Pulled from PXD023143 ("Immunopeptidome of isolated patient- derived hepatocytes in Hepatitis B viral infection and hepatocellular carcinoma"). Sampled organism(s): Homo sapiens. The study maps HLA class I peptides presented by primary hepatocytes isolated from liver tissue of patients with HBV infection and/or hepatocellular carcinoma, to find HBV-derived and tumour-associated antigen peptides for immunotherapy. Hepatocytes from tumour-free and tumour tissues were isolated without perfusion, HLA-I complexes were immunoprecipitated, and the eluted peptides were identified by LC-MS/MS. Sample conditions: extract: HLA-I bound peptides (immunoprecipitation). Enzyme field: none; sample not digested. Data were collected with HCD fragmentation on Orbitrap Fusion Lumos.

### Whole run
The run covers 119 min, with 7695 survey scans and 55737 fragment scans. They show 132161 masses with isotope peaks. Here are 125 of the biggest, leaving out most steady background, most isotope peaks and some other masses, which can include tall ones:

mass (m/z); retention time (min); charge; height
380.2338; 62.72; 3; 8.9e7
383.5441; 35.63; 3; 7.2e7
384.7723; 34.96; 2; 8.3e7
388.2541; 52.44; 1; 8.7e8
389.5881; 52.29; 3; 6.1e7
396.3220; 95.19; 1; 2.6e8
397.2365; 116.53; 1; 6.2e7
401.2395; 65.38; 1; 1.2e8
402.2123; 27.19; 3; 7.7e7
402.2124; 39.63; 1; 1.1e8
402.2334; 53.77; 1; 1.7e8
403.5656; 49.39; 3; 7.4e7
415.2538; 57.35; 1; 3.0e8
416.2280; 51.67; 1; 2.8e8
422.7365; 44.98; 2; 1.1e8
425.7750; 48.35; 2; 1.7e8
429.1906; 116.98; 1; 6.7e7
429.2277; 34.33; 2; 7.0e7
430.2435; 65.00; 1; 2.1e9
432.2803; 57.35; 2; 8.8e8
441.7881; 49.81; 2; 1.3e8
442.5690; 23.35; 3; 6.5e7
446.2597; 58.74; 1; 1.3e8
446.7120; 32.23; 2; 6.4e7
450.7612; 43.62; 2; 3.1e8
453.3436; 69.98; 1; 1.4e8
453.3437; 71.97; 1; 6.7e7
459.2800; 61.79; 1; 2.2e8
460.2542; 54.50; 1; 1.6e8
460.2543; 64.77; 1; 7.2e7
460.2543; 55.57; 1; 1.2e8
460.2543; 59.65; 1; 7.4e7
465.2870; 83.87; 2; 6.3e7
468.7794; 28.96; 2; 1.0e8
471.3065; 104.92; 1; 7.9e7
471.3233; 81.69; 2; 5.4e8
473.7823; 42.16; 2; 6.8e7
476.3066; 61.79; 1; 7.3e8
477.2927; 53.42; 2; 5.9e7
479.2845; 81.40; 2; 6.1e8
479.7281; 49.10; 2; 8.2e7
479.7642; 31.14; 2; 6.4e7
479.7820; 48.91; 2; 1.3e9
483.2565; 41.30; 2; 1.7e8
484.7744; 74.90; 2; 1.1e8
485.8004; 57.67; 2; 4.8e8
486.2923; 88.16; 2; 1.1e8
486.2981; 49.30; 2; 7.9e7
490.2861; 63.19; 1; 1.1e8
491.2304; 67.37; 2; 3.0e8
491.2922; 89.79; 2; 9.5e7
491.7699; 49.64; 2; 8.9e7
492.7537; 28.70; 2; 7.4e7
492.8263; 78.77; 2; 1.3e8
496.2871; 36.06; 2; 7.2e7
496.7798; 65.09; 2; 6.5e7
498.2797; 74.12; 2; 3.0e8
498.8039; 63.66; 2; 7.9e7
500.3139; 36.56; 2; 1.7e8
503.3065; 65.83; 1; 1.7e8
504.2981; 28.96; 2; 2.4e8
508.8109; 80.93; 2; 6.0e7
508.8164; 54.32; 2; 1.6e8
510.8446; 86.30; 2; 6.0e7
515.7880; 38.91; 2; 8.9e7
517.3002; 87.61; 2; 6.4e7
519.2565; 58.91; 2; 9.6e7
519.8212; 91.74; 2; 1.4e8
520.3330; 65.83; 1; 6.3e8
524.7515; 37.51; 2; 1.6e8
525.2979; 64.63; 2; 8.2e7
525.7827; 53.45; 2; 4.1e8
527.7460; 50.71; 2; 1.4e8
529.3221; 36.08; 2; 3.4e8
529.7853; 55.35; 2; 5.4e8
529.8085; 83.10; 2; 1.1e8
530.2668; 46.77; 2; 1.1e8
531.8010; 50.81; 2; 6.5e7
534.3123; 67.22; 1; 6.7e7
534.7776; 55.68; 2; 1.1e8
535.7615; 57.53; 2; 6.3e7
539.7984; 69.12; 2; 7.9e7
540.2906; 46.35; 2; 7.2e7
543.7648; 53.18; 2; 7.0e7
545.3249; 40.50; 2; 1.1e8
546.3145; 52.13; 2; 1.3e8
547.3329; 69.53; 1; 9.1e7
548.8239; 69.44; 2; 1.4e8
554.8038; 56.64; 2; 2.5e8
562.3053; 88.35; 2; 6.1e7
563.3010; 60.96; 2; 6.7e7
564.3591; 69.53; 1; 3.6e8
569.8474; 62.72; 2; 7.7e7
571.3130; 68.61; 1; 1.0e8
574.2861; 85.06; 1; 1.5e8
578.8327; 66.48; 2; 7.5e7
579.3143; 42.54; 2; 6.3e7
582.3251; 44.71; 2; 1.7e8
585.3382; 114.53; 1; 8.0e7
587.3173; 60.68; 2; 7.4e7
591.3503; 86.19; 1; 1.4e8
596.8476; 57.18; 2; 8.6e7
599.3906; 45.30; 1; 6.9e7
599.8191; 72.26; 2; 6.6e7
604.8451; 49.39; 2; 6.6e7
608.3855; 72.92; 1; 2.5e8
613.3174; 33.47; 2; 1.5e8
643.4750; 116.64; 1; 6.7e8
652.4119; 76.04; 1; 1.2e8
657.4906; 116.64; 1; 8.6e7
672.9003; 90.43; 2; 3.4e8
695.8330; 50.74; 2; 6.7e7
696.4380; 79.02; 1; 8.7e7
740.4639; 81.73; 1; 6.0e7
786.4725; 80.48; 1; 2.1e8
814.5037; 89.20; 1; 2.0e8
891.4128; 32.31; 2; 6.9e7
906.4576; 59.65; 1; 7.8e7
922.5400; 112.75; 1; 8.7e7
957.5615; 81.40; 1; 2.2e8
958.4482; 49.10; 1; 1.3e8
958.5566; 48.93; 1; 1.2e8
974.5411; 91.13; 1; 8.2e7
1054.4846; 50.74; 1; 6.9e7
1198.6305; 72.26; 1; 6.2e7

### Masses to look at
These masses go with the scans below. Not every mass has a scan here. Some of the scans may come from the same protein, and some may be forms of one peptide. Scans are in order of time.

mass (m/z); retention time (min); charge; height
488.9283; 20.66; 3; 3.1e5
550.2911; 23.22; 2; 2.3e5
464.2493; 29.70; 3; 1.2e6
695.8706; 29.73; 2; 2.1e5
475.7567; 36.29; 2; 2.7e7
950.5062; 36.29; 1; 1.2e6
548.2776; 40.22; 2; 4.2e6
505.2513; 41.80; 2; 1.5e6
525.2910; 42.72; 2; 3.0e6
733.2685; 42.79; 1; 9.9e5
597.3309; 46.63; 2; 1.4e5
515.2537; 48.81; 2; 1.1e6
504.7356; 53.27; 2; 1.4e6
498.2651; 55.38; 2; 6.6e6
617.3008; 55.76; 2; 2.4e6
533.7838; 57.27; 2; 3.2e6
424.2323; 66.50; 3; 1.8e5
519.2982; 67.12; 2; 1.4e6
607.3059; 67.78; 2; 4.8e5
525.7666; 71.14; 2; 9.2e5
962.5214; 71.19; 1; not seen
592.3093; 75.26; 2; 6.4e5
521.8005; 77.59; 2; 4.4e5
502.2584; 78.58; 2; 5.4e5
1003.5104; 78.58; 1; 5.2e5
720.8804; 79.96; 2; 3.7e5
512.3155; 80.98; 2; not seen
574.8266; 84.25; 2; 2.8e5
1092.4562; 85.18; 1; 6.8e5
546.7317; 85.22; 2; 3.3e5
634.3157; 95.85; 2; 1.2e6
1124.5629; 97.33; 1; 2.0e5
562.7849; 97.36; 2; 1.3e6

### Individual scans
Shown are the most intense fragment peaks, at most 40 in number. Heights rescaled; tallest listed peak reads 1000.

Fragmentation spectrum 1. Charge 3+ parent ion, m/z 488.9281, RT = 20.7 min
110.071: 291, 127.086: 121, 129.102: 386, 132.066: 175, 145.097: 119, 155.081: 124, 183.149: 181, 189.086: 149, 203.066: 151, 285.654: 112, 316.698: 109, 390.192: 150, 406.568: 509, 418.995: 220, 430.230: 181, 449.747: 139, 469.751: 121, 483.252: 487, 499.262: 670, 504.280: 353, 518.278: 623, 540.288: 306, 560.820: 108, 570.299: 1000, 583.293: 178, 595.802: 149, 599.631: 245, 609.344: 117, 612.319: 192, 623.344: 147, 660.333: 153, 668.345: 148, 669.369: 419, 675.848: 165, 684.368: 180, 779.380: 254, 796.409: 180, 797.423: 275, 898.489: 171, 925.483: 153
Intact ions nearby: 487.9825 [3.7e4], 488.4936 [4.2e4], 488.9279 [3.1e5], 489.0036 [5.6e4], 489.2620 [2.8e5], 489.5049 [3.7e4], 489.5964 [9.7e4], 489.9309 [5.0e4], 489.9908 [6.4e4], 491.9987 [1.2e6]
Candidate peptides:
#1 RVQDAVQQHQQK (prob. 99%)
Source protein: ATPase family AAA domain-containing protein 3A (ATAD3A, Q9NVI7)
Ions assigned:
ion	m/z
y4	540.288
y5	668.345
y6	796.409
b4	499.262
b5	570.299
b5 2+	285.654
b6	669.369
b7	797.423
b8	925.483
b10 2+	595.802
y1-H2O	129.102
y6-NH3	779.380
y6-NH3 2+	390.192
p-NH3 3+	483.252
imm(H)	110.071

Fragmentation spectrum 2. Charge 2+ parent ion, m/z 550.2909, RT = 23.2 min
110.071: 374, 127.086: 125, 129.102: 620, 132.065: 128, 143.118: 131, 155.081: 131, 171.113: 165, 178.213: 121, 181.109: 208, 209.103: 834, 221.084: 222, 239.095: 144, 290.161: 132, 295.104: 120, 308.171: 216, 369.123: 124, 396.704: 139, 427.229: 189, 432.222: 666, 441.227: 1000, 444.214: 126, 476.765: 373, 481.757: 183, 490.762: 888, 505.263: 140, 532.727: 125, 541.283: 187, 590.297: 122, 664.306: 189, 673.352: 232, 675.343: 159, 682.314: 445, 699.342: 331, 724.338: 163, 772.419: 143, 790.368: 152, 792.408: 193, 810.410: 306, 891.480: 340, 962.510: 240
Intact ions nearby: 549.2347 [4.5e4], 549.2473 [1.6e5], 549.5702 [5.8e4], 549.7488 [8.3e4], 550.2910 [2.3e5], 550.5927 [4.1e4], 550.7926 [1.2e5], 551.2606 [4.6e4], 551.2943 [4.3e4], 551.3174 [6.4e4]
Candidate peptides:
#1 HAVSEGTKAVT (prob. 99%)
Source protein: Histone H2B type 1-C/E/F/G/I (H2BC4, P62807) (or a close relative)
Ions assigned:
ion	m/z
y8	792.408
y8 2+	396.704
y9	891.480
y10	962.510
y10 2+	481.757
b2	209.103
b3	308.171
b7	682.314
b8	810.410
b9 2+	441.227
b10 2+	490.762
b3-H2O	290.161
b7-H2O	664.306
b9-H2O 2+	432.222
a2	181.109
p-H2O 2+	541.283
internal AV-CO	143.118
internal AV	171.113
imm(H)	110.071

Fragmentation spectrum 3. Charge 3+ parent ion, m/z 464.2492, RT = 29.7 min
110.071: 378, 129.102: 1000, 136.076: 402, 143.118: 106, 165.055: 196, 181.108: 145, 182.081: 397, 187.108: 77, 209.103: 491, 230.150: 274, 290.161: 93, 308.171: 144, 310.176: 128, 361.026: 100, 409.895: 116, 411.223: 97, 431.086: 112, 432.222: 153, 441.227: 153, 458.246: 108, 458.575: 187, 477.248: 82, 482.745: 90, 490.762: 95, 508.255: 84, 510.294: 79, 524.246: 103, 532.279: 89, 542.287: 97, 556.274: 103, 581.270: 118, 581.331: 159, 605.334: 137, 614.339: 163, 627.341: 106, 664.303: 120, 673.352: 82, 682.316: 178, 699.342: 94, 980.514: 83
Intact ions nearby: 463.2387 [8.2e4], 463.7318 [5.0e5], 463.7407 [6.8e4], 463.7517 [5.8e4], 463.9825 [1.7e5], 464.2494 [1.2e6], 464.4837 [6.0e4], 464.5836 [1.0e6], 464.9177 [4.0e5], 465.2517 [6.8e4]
Relative to scan 2, this peptide measures about 291.16 Da heavier. Shared peaks include that scan's b2, b3, b7, b9 2+ and b10 2+. Shifted by that mass, divided by the ion's charge: that scan's y8 2+ to 542.287 (y10 2+ here), y10 2+ to 627.341 (y12 2+ here).
Candidate peptides:
#1 HAVSEGTKAVTKY (prob. 99%)
Source protein: Histone H2B type 1-C/E/F/G/I (H2BC4, P62807) (or a close relative)
Ions assigned:
ion	m/z
y1	182.081
y2	310.176
y3	411.223
y4	510.294
y5	581.331
y10 2+	542.287
y12 2+	627.341
b2	209.103
b3	308.171
b5	524.246
b6	581.270
b7	682.316
b9 2+	441.227
b10	980.514
b10 2+	490.762
b12 2+	605.334
b3-H2O	290.161
b7-H2O	664.303
b9-H2O 2+	432.222
b11-H2O 2+	532.279
a2	181.108
p-H2O 3+	458.246
p-NH3 3+	458.575
internal VS	187.108
internal TK	230.150
imm(H)	110.071
imm(Y)	136.076

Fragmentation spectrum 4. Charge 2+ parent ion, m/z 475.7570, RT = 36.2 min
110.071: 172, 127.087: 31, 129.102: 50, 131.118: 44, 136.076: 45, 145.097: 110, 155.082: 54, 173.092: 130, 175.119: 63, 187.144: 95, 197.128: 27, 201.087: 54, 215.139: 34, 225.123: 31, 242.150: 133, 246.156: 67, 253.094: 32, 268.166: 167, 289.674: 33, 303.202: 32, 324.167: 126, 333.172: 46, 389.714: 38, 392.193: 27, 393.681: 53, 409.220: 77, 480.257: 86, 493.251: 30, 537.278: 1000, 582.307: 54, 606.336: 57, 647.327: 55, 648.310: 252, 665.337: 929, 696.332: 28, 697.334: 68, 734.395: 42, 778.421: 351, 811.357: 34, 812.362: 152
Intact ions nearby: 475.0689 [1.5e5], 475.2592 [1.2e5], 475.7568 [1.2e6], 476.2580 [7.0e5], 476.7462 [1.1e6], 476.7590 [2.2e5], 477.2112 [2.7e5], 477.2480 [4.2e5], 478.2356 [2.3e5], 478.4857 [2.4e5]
Candidate peptides:
#1 ATIQGAYAR (prob. 99%)
Source protein: Major facilitator superfamily domain-containing protein 10 (MFSD10, Q14728)
Ions assigned:
ion	m/z
y1	175.119
y2	246.156
y3	409.220
y4	480.257
y5	537.278
y6	665.337
y6 2+	333.172
y7	778.421
y7 2+	389.714
b2	173.092
y3-NH3	392.193
y6-NH3	648.310
b2-H2O	155.082
b3-H2O	268.166
a2	145.097
internal TI-CO	187.144
internal TI-H2O	197.128
internal TI	215.139
internal IQ	242.150
imm(Y)	136.076

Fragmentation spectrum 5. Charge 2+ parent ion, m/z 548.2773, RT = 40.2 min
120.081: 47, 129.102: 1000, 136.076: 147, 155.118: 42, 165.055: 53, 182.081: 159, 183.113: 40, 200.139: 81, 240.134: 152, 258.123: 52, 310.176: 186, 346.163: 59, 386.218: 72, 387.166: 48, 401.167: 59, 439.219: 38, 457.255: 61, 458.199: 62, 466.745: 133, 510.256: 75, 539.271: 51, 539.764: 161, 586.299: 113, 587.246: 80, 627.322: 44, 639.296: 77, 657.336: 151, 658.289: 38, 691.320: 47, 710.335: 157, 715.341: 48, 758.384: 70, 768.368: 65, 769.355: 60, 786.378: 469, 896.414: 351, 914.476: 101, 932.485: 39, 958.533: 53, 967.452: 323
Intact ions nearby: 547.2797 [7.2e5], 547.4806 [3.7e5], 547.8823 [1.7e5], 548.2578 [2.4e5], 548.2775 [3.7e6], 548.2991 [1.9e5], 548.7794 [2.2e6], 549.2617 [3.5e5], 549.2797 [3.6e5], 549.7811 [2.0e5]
Candidate peptides:
#1 KAWAEAEKY (prob. 99%)
Source protein: Asialoglycoprotein receptor 2 (ASGR2, P07307)
Ions assigned:
ion	m/z
y1	182.081
y2	310.176
y3	439.219
y4	510.256
y5	639.296
y6	710.335
y7	896.414
y8	967.452
b2	200.139
b3	386.218
b4	457.255
b5	586.299
b6	657.336
b7	786.378
b8	914.476
b2-NH3	183.113
b7-H2O	768.368
b7-NH3	769.355
a7	758.384
p-H2O 2+	539.271
p-NH3 2+	539.764
internal AW	258.123
internal WAE	387.166
internal AEAE	401.167
imm(Y)	136.076

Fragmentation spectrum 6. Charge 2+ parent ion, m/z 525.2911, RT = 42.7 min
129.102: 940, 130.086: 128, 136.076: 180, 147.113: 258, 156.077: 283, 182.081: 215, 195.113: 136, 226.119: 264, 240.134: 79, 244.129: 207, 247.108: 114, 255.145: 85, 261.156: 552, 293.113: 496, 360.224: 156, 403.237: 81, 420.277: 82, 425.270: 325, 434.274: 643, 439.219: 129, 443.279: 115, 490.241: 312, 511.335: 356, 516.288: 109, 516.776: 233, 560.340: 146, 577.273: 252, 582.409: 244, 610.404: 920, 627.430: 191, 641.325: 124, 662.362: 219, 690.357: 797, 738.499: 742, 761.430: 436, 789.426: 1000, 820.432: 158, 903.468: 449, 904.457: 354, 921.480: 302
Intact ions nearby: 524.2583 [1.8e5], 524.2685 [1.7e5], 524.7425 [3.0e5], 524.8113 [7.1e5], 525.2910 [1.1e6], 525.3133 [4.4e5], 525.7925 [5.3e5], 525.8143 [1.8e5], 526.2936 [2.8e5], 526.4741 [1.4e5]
Candidate peptides:
#1 RAFDSIVNK (prob. 99%)
Source protein: Dedicator of cytokinesis protein 8 (DOCK8, Q8NF50)
Ions assigned:
ion	m/z
y1	147.113
y2	261.156
y3	360.224
y5	560.340
b4	490.241
b5	577.273
b6	690.357
b7	789.426
b8	903.468
y1-H2O	129.102
y1-NH3	130.086
y2-NH3	244.129
a6	662.362
a7	761.430
p-H2O 2+	516.288
p-NH3 2+	516.776

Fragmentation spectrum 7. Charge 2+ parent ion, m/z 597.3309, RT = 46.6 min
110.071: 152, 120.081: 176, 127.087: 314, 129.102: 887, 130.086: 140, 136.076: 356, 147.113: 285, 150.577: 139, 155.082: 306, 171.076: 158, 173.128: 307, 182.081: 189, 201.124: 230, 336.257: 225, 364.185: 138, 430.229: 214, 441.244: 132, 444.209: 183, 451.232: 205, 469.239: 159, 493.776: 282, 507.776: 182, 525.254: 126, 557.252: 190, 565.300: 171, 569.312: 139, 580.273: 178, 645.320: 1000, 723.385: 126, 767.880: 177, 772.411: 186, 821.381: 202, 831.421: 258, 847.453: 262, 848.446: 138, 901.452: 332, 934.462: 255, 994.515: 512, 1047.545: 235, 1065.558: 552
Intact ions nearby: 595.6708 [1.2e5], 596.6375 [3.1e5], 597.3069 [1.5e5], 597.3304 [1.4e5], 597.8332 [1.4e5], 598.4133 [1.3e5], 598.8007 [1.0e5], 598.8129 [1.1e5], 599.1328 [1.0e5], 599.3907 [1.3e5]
Candidate peptides:
#1 KAFGQSSDLLK (prob. 99%)
Source protein: Zinc finger and SCAN domain-containing protein 21 (ZSCAN21, Q9Y5A6)
Ions assigned:
ion	m/z
y1	147.113
y8	847.453
y9	994.515
y10	1065.558
b8	821.381
b9	934.462
b10	1047.545
y1-H2O	129.102
y1-NH3	130.086
imm(F)	120.081

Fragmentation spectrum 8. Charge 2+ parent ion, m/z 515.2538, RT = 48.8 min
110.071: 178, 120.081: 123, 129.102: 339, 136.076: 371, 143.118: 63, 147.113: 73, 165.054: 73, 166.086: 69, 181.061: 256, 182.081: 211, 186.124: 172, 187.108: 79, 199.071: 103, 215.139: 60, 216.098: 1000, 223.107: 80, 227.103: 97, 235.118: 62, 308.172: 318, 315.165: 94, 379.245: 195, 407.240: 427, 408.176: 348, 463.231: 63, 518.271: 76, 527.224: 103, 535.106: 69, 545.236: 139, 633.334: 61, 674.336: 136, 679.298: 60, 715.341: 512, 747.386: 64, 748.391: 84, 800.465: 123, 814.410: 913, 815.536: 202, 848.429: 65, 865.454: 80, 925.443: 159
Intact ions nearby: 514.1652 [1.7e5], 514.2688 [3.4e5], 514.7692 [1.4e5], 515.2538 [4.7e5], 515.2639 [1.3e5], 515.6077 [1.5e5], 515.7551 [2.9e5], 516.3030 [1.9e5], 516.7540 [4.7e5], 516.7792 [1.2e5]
Candidate peptides:
#1 SQVGLHPEY (prob. 99%)
Source protein: Exostosin-2 (EXT2, Q93063)
Ions assigned:
ion	m/z
y1	182.081
y3	408.176
y4	545.236
y6	715.341
y7	814.410
b2	216.098
b3	315.165
b8	848.429
y4-H2O	527.224
y8-NH3	925.443
b2-NH3	199.071
internal PE	227.103
internal HP	235.118
internal GLH	308.172
internal VGLH	407.240
imm(H)	110.071
imm(Y)	136.076

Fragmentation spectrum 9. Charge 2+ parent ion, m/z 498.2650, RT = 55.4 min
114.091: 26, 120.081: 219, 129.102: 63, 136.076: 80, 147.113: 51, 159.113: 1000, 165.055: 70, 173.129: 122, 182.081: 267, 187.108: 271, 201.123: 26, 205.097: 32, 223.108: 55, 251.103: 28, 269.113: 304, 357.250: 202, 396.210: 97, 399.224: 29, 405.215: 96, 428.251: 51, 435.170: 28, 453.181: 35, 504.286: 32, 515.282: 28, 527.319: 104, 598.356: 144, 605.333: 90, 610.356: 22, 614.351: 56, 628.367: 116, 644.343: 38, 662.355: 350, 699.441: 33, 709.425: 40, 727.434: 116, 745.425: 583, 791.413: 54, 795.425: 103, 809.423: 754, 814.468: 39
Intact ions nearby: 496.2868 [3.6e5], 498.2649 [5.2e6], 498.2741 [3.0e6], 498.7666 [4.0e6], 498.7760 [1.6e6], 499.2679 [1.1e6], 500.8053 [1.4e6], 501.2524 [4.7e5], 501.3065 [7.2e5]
Candidate peptides:
#1 SVFGTM(+15.99)PLK (prob. 99%)
Source protein: Exostosin-2 (EXT2, Q93063)
Ions assigned:
ion	m/z
y1	147.113
y3	357.250
y4	504.286
y5	605.333
y6	662.355
y7	809.423
y7 2+	405.215
b2	187.108
y1-H2O	129.102
y6-CH4SO	598.356
y6-H2O	644.343
y7-CH4SO	745.425
y7-H2O	791.413
y7-H2O 2+	396.210
a2	159.113
internal FG	205.097
internal FGTM(+15.99)	453.181
imm(F)	120.081

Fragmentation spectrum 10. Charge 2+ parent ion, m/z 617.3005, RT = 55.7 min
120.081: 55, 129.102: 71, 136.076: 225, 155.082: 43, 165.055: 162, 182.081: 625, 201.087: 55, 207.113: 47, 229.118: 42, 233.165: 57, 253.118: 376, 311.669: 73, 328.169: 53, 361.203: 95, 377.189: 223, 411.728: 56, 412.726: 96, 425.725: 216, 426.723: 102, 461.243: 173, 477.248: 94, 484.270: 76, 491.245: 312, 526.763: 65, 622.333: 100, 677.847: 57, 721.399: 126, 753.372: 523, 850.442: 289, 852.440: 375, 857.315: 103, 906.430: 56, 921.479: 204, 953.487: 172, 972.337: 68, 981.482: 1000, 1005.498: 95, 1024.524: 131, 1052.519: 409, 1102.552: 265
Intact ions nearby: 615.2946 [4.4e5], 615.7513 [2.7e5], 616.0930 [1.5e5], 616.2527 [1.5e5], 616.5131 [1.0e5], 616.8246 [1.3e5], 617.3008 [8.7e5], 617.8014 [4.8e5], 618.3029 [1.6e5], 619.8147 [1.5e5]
Candidate peptides:
#1 MPVRGPDVEAY (prob. 99%)
Source protein: Transmembrane protein 9B (TMEM9B, Q9NQ34)
Ions assigned:
ion	m/z
y1	182.081
y2	253.118
y8	906.430
y9	1005.498
y10	1102.552
b3	328.169
b4	484.270
b7	753.372
b7 2+	377.189
b8	852.440
b8 2+	426.723
b9	981.482
b9 2+	491.245
b10	1052.519
b10 2+	526.763
a9	953.487
a10	1024.524
internal GP	155.082
internal EA	201.087
internal VE	229.118
internal PVRGPD	622.333
imm(Y)	136.076

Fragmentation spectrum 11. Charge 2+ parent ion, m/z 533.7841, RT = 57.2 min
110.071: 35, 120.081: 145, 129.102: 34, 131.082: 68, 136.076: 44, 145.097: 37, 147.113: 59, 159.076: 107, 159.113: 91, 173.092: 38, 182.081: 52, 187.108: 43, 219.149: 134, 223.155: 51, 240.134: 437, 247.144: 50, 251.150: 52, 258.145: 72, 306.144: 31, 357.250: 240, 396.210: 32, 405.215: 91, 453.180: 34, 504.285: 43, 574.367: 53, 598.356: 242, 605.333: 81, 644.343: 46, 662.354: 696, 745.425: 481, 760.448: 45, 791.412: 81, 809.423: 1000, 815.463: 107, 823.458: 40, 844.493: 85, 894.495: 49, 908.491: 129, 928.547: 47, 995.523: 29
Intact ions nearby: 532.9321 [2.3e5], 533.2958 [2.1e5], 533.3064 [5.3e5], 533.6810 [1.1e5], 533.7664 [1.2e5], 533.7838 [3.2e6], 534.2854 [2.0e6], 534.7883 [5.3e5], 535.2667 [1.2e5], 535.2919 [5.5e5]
Compared with scan 9, this peptide measures about 71.04 Da heavier. The peaks in common include scan 9's y1, y3, y4, y5, y6 and y7. Moved by the same mass: scan 9's b2 to 258.145 (b3 here).
Candidate peptides:
#1 ASVFGTM(+15.99)PLK (prob. 99%)
Source protein: Exostosin-2 (EXT2, Q93063)
Ions assigned:
ion	m/z
y1	147.113
y3	357.250
y4	504.285
y5	605.333
y6	662.354
y7	809.423
y8	908.491
y9	995.523
b2	159.076
b3	258.145
b4	405.215
y1-H2O	129.102
y6-CH4SO	598.356
y6-H2O	644.343
y7-CH4SO	745.425
y7-H2O	791.412
y7-H2O 2+	396.210
y8-CH4SO	844.493
b3-H2O	240.134
a2	131.082
internal SV-CO	159.113
internal SV	187.108
internal VF-CO	219.149
internal VF	247.144
internal FGT	306.144
internal FGTM(+15.99)	453.180
imm(F)	120.081

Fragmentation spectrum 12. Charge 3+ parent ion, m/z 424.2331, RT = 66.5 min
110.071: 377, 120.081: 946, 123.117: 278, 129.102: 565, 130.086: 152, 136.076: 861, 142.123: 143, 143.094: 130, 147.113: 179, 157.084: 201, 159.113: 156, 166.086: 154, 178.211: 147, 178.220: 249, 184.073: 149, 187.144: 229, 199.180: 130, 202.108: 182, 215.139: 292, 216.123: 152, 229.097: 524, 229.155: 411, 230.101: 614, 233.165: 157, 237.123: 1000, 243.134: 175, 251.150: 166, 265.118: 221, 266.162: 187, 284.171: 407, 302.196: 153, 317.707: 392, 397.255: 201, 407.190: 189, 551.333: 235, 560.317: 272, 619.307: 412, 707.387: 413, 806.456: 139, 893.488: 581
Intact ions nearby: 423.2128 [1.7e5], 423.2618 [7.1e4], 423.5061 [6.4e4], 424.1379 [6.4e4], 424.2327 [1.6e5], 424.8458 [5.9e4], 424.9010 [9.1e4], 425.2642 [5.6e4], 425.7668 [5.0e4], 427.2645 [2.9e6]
Candidate peptides:
#1 ITYSVFYIHK (prob. 99%)
Source protein: Gamma-secretase-activating protein (GSAP, A4D1B5)
Ions assigned:
ion	m/z
y1	147.113
y2	284.171
y3	397.255
y4	560.317
y5	707.387
y6	806.456
y7	893.488
b2	215.139
y1-H2O	129.102
y1-NH3	130.086
y2-H2O	266.162
a2	187.144
internal TY-CO	237.123
internal IH	251.150
internal TY	265.118
imm(H)	110.071
imm(F)	120.081
imm(Y)	136.076

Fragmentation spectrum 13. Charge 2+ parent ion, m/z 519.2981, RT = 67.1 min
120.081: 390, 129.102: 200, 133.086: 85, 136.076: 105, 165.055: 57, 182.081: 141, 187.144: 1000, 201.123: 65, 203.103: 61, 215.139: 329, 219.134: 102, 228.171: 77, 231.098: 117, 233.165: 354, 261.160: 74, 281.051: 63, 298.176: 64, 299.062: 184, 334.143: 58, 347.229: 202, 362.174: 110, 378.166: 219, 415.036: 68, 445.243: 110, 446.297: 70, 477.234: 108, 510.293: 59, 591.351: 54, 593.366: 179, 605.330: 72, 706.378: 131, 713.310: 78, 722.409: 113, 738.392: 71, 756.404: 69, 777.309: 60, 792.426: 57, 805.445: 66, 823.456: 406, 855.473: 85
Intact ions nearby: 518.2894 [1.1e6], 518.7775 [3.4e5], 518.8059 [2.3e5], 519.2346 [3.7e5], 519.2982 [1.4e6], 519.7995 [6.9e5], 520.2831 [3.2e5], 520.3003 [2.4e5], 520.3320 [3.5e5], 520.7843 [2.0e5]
Candidate peptides:
#1 TLTEFVKTV (prob. 99%)
Source protein: Adhesion G protein-coupled receptor L4 (ADGRL4, Q9HBW9)
Ions assigned:
ion	m/z
y2	219.134
y3	347.229
y4	446.297
y5	593.366
y6	722.409
y7	823.456
b2	215.139
y2-H2O	201.123
y7-H2O	805.445
b3-H2O	298.176
a2	187.144
p-H2O 2+	510.293
internal TE-CO	203.103
internal VK	228.171
internal TE	231.098
internal TEF	378.166
internal TEFV	477.234
imm(F)	120.081

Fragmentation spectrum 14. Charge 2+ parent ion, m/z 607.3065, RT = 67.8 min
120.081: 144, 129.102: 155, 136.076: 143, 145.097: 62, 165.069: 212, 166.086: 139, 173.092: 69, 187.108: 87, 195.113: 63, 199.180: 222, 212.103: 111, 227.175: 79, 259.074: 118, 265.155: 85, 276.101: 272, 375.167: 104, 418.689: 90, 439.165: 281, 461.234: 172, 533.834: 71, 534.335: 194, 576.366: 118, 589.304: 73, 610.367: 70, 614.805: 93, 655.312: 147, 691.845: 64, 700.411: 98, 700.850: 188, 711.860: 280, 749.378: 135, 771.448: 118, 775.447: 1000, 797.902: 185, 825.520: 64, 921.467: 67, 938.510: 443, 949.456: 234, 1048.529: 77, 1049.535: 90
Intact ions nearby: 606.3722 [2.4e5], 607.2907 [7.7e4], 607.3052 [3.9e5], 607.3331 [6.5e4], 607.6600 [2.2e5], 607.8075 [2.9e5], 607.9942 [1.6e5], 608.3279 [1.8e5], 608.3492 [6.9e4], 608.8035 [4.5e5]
Candidate peptides:
#1 M(+15.99)QYPGRSLVF (prob. 99%)
Source protein: ATP-dependent RNA helicase DDX24 (DDX24, Q9GZR7)
Ions assigned:
ion	m/z
y1	166.086
y2	265.155
y7	775.447
y8	938.510
b2	276.101
b3	439.165
b7 2+	418.689
b8	949.456
b9	1048.529
y9-NH3	1049.535
b2-CH4SO	212.103
b2-NH3	259.074
b3-CH4SO	375.167
a8	921.467
internal PGRSLV	610.367
imm(F)	120.081
imm(Y)	136.076

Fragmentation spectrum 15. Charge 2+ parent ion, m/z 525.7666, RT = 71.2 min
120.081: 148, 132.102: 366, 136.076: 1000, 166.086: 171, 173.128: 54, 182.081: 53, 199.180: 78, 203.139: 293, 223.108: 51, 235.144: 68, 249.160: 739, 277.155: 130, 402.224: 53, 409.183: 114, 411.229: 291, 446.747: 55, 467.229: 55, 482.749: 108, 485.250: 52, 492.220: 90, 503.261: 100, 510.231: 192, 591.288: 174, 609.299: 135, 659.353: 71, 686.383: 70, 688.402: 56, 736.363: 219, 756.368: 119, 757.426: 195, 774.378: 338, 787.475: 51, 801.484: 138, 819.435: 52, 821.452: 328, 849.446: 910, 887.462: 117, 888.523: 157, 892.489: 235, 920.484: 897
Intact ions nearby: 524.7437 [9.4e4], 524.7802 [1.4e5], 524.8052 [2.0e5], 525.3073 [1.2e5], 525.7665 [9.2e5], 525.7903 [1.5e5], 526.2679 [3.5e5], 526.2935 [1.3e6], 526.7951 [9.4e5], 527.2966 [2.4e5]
Candidate peptides:
#1 YLDGVHTVF (prob. 99%)
Source protein: Peptidyl-prolyl cis-trans isomerase-like 4 (PPIL4, Q8WUA2)
Ions assigned:
ion	m/z
y1	166.086
y4	503.261
y6	659.353
y7	774.378
y8	887.462
b2	277.155
y4-H2O	485.250
y7-H2O	756.368
a2	249.160
internal DGVH	409.183
imm(F)	120.081
imm(Y)	136.076
Likely co-fragmented peptide: YSLRESLAL, 2+, precursor 526.29. Ions: y1 132.102, y2 203.139, y6 688.402, b6 736.363, y7 801.484, b7 849.446, b8 920.484

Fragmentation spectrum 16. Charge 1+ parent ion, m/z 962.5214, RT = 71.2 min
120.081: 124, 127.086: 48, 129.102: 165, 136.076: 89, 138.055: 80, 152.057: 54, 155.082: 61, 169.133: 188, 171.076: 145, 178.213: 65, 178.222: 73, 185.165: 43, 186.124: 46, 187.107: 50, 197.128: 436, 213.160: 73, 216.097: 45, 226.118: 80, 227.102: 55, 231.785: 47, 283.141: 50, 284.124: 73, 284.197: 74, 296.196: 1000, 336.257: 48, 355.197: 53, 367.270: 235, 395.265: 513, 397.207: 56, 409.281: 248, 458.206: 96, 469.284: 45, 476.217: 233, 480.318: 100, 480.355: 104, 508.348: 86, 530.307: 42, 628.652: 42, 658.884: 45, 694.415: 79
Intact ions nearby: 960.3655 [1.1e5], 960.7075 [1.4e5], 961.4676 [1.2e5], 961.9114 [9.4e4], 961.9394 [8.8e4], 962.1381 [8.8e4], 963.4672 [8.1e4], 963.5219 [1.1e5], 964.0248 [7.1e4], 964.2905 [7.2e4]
Candidate peptides:
#1 VPVVIADSY (prob. 99%)
Source protein: Exostosin-2 (EXT2, Q93063)
Ions assigned:
ion	m/z
b2	197.128
b3	296.196
b4	395.265
b5	508.348
b7	694.415
a2	169.133
a4	367.270
a5	480.355
internal VI-CO	185.165
internal VI	213.160
internal VIA	284.197
internal PVVI	409.281
internal PVVIA	480.318
imm(Y)	136.076

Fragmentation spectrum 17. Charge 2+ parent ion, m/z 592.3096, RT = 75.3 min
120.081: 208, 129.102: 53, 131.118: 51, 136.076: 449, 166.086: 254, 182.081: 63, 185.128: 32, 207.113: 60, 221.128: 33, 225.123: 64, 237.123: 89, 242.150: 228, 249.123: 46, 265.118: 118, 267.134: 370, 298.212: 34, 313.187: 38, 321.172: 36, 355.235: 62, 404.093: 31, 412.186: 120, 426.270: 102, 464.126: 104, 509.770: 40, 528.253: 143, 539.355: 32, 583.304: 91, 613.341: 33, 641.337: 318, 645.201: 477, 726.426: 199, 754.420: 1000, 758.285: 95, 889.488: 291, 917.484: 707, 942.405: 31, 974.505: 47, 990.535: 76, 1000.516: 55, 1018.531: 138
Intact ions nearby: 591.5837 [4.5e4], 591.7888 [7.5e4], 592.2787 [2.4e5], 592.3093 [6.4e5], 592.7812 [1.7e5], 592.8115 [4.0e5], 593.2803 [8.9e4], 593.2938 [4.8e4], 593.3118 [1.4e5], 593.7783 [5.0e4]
Candidate peptides:
#1 RQNELLYTF (prob. 99%)
Source protein: Gamma-secretase-activating protein (GSAP, A4D1B5)
Ions assigned:
ion	m/z
y1	166.086
y2	267.134
b4	528.253
b5	641.337
b5 2+	321.172
b6	754.420
b7	917.484
b8	1018.531
b8 2+	509.770
y2-H2O	249.123
y3-H2O	412.186
b8-H2O	1000.516
a5	613.341
a6	726.426
a7	889.488
a8	990.535
p-H2O 2+	583.304
internal YT-CO	237.123
internal YT	265.118
imm(F)	120.081
imm(Y)	136.076

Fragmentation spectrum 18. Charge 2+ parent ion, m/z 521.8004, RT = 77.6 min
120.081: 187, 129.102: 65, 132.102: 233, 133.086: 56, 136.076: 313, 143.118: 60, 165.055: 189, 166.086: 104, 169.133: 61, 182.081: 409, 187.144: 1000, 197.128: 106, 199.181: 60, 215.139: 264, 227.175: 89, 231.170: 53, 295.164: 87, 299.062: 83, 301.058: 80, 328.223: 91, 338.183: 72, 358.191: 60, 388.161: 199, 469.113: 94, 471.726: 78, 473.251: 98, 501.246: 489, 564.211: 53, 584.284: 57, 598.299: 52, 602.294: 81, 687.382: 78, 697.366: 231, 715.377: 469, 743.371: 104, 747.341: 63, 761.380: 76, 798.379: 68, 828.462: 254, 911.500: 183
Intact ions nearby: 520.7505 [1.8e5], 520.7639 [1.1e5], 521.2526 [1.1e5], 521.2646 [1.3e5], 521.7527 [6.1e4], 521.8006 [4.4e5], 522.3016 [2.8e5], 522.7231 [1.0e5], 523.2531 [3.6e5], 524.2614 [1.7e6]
Candidate peptides:
#1 TLYSHLPVI (prob. 99%)
Source protein: Protein DEPP1 (DEPP1, Q9NTK1)
Ions assigned:
ion	m/z
y1	132.102
y2	231.170
y3	328.223
y7	828.462
b2	215.139
b5	602.294
b6	715.377
b6 2+	358.191
b8	911.500
b2-H2O	197.128
b5-H2O	584.284
b6-H2O	697.366
a2	187.144
a6	687.382
internal SHL	338.183
internal YSH	388.161
internal LYSH	501.246
imm(Y)	136.076

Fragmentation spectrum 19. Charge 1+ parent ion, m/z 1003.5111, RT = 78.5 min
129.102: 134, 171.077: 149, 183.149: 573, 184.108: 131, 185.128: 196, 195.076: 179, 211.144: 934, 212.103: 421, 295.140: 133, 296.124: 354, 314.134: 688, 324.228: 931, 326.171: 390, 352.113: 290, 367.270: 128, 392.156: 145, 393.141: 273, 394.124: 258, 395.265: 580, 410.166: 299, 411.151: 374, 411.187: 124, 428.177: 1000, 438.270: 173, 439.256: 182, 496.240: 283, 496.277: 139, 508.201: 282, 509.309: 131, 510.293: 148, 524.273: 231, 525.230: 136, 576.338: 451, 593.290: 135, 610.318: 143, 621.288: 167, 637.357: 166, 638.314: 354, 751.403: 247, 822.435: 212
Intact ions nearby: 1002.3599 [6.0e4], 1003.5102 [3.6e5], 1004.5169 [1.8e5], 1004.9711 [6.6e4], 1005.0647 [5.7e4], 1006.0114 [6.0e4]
Candidate peptides:
#1 NPTDPLLAY (prob. 99%)
Source protein: Arginine-glutamic acid dipeptide repeats protein (RERE, Q9P2R6)
Ions assigned:
ion	m/z
y5	576.338
b2	212.103
b4	428.177
b5	525.230
b6	638.314
b7	751.403
b8	822.435
b4-H2O	410.166
b4-NH3	411.151
b5-NH3	508.201
b6-NH3	621.288
a2	184.108
a6	610.318
internal PTD-H2O	296.124
internal PTD	314.134
internal PLL	324.228
internal DPL	326.171
internal PLLA	395.265
internal PTDP	411.187
internal DPLL	439.256
internal PTDPL	524.273
internal PTDPLL	637.357

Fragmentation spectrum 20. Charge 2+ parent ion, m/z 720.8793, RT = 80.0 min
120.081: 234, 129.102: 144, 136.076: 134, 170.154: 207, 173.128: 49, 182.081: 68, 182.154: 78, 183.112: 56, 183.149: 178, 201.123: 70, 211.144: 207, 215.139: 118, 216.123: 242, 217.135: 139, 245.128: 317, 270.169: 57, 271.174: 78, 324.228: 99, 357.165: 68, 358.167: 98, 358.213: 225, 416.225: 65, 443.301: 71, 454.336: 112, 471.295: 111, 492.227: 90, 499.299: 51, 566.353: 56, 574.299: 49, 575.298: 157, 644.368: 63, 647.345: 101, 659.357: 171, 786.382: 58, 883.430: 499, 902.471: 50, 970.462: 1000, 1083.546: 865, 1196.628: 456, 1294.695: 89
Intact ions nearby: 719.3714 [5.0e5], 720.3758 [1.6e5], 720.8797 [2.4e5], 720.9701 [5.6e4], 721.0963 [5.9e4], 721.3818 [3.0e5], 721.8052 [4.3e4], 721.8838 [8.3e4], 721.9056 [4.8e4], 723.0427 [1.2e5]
Candidate peptides:
#1 FPIISPGRVYEY (prob. 99%)
Source protein: F-box only protein 3 (FBXO3, Q9UK99)
Ions assigned:
ion	m/z
y1	182.081
y6	786.382
y7	883.430
y8	970.462
y9	1083.546
y10	1196.628
y11 2+	647.345
b2	245.128
b3	358.213
b4	471.295
a2	217.135
a4	443.301
internal IS-CO	173.128
internal IS-H2O	183.112
internal PI-CO	183.149
internal IS	201.123
internal PI	211.144
internal PII	324.228
imm(F)	120.081
imm(Y)	136.076

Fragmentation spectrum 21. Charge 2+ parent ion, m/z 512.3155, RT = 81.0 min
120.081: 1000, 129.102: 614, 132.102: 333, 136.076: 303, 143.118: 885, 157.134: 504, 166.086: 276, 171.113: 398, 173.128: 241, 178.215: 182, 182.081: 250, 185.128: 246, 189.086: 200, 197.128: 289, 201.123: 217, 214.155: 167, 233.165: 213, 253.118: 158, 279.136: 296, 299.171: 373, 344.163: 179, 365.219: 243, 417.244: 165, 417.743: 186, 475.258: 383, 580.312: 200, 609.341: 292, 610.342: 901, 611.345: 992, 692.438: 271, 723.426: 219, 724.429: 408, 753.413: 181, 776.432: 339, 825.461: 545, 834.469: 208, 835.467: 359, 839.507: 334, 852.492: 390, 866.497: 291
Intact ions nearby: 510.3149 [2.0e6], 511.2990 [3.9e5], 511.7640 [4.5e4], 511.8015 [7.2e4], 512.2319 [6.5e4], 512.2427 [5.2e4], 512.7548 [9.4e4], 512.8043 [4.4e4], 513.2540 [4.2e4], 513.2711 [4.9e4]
Candidate peptides:
#1 LAFGVIIYK (prob. 90%)
Source protein: Adhesion G protein-coupled receptor L4 (ADGRL4, Q9HBW9)
Ions assigned:
ion	m/z
y6	692.438
y7	839.507
b2	185.128
y1-H2O	129.102
a2	157.134
imm(F)	120.081
imm(Y)	136.076

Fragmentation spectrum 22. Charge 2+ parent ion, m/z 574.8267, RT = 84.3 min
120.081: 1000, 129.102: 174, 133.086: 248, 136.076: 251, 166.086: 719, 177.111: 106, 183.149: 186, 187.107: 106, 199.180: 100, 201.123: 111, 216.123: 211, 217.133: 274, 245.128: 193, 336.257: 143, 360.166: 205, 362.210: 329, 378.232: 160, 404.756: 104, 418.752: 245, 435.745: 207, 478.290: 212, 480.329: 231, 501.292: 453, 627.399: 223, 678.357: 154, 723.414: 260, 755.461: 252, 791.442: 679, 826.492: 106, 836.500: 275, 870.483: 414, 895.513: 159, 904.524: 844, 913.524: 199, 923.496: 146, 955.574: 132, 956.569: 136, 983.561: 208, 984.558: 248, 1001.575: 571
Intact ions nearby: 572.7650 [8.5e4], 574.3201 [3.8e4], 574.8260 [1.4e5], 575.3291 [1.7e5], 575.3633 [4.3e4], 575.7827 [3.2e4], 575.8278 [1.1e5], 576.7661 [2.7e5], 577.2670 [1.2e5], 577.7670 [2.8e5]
Candidate peptides:
#1 FPIIRDQIF (prob. 98%)
Source protein: F-box only protein 3 (FBXO3, Q9UK99)
Ions assigned:
ion	m/z
y1	166.086
y5	678.357
y6	791.442
y7	904.524
y8	1001.575
y8 2+	501.292
b2	245.128
b5	627.399
b7	870.483
b7 2+	435.745
b8	983.561
y8-NH3	984.558
a2	217.133
a8	955.574
internal PIIRDQ	723.414
imm(F)	120.081
a8 iso1	956.569
Likely co-fragmented peptide: RLPLFQASAF, 2+, precursor 575.32. Ions: b4 480.329, b6 755.461, b7 826.492, b8 913.524

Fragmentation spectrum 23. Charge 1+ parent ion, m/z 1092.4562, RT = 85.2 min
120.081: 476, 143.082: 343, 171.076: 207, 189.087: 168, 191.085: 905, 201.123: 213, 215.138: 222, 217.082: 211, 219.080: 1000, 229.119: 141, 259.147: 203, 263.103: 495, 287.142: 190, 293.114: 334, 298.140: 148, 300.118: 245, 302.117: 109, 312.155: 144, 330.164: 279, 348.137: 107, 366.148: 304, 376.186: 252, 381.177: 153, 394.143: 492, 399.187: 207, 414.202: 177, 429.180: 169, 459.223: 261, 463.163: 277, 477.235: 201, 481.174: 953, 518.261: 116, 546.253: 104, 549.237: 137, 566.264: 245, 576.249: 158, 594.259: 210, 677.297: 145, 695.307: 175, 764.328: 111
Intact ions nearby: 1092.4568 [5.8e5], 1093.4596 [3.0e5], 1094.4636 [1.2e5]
Candidate peptides:
#1 SMFDLTSEY (prob. 99%)
Source protein: Dedicator of cytokinesis protein 8 (DOCK8, Q8NF50)
Ions assigned:
ion	m/z
b2	219.080
b3	366.148
b4	481.174
b5	594.259
b6	695.307
y2-H2O	293.114
b4-H2O	463.163
b5-H2O	576.249
b6-H2O	677.297
b7-H2O	764.328
a2	191.085
a5	566.264
internal TS-H2O	171.076
internal TS	189.087
internal DL-CO	201.123
internal LT	215.138
internal SE	217.082
internal DL	229.119
internal FD	263.103
internal DLT-H2O	312.155
internal DLT	330.164
internal FDL	376.186
internal MFD	394.143
internal FDLT	477.235
imm(F)	120.081

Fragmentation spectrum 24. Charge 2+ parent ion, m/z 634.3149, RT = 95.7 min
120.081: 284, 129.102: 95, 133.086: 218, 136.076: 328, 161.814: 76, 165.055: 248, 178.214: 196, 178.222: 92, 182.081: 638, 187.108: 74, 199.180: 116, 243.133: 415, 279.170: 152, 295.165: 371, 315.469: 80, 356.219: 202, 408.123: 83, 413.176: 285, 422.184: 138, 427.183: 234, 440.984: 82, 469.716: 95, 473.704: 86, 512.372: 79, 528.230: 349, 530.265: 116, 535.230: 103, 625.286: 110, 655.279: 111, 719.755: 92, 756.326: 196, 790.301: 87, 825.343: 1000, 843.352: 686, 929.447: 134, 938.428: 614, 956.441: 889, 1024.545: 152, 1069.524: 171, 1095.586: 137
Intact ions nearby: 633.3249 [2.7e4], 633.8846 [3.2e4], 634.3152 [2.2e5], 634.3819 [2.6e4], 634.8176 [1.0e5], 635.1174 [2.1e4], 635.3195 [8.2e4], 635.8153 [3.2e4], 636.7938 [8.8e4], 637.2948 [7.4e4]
Candidate peptides: unassigned

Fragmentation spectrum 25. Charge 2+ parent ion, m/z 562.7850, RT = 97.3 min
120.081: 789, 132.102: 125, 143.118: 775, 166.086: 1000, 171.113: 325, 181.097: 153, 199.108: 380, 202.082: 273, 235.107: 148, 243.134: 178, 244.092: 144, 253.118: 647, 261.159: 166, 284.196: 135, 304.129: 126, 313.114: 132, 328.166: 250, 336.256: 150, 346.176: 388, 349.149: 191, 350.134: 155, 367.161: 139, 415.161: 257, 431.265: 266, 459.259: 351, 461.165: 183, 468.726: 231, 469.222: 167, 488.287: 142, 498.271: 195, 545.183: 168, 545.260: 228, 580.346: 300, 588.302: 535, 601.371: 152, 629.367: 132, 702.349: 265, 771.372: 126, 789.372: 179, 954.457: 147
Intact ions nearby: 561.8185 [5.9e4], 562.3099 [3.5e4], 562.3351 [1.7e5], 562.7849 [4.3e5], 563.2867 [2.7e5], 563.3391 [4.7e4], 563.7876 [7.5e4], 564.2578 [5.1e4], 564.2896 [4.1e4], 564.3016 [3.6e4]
Candidate peptides:
#1 GLPTFLENSF (prob. 99%)
Source protein: U8 snoRNA-decapping enzyme (NUDT16, Q96DE0)
Ions assigned:
ion	m/z
y1	166.086
y2	253.118
y3	367.161
y8	954.457
b2	171.113
b6	629.367
y2-H2O	235.107
y3-H2O	349.149
y3-NH3	350.134
b5-H2O	498.271
a2	143.118
a6	601.371
internal PT-H2O	181.097
internal PT	199.108
internal NS	202.082
internal LE	243.134
internal EN	244.092
internal FL	261.159
internal PTF-H2O	328.166
internal PTF	346.176
internal LPTF	459.259
internal PTFLE	588.302
internal PTFLEN	702.349
imm(F)	120.081

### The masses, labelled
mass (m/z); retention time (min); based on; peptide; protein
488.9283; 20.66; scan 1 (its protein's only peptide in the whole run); RVQDAVQQHQQK; ATAD3A (rests on one peptide)
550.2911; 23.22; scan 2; HAVSEGTKAVT; H2BC4 (or a close relative)
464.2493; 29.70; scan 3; HAVSEGTKAVTKY; H2BC4 (or a close relative)
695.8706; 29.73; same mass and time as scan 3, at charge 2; HAVSEGTKAVTKY; H2BC4 (or a close relative)
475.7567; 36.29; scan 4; ATIQGAYAR; MFSD10
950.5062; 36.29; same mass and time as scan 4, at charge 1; ATIQGAYAR; MFSD10
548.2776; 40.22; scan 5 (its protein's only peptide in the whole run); KAWAEAEKY; ASGR2 (rests on one peptide)
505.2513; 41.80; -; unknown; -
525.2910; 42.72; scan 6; RAFDSIVNK; DOCK8
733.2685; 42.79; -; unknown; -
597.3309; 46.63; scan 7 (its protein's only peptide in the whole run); KAFGQSSDLLK; ZSCAN21 (rests on one peptide)
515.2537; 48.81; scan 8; SQVGLHPEY; EXT2
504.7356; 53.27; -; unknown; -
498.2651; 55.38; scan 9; SVFGTM(+15.99)PLK; EXT2
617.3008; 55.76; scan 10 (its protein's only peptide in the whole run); MPVRGPDVEAY; TMEM9B (rests on one peptide)
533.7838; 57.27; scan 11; ASVFGTM(+15.99)PLK; EXT2
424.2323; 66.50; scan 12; ITYSVFYIHK; GSAP
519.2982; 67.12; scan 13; TLTEFVKTV; ADGRL4
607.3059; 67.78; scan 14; M(+15.99)QYPGRSLVF; DDX24
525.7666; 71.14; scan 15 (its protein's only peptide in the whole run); YLDGVHTVF; PPIL4 (rests on one peptide)
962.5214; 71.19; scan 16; VPVVIADSY; EXT2
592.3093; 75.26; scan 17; RQNELLYTF; GSAP
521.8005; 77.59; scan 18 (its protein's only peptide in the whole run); TLYSHLPVI; DEPP1 (rests on one peptide)
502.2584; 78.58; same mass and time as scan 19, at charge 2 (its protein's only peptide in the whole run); NPTDPLLAY; RERE (rests on one peptide)
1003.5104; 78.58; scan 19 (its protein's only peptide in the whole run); NPTDPLLAY; RERE (rests on one peptide)
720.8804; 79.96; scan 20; FPIISPGRVYEY; FBXO3
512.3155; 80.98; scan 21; LAFGVIIYK; ADGRL4
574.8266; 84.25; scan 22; FPIIRDQIF; FBXO3
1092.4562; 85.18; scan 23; SMFDLTSEY; DOCK8
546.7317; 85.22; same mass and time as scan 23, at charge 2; SMFDLTSEY; DOCK8
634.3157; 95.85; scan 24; unknown; -
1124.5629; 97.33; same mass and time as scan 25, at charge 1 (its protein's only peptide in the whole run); GLPTFLENSF; NUDT16 (rests on one peptide)
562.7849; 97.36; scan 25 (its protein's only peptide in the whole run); GLPTFLENSF; NUDT16 (rests on one peptide)

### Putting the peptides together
- Scans 2 and 3: 2 peptides of Histone H2B type 1-C/E/F/G/I (H2BC4, P62807). These scans cover residues 110-122 of its 126 residues. Each could also come from a close relative.
- Scans 6 and 23: 2 peptides of Dedicator of cytokinesis protein 8 (DOCK8, Q8NF50). These scans cover residues 1145-1153 and 1777-1785 of its 2099 residues.
- Scans 8, 9, 11 and 16: 4 peptides of Exostosin-2 (EXT2, Q93063). These scans cover residues 257-265, 340-348 and 681-690 of its 718 residues.
- Scans 12 and 17: 2 peptides of Gamma-secretase-activating protein (GSAP, A4D1B5). These scans cover residues 78-86 and 307-316 of its 854 residues.
- Scans 13 and 21: 2 peptides of Adhesion G protein-coupled receptor L4 (ADGRL4, Q9HBW9). These scans cover residues 190-198 and 587-595 of its 690 residues.
- Scans 20 and 22: 2 peptides of F-box only protein 3 (FBXO3, Q9UK99). These scans cover residues 261-269 and 352-363 of its 471 residues.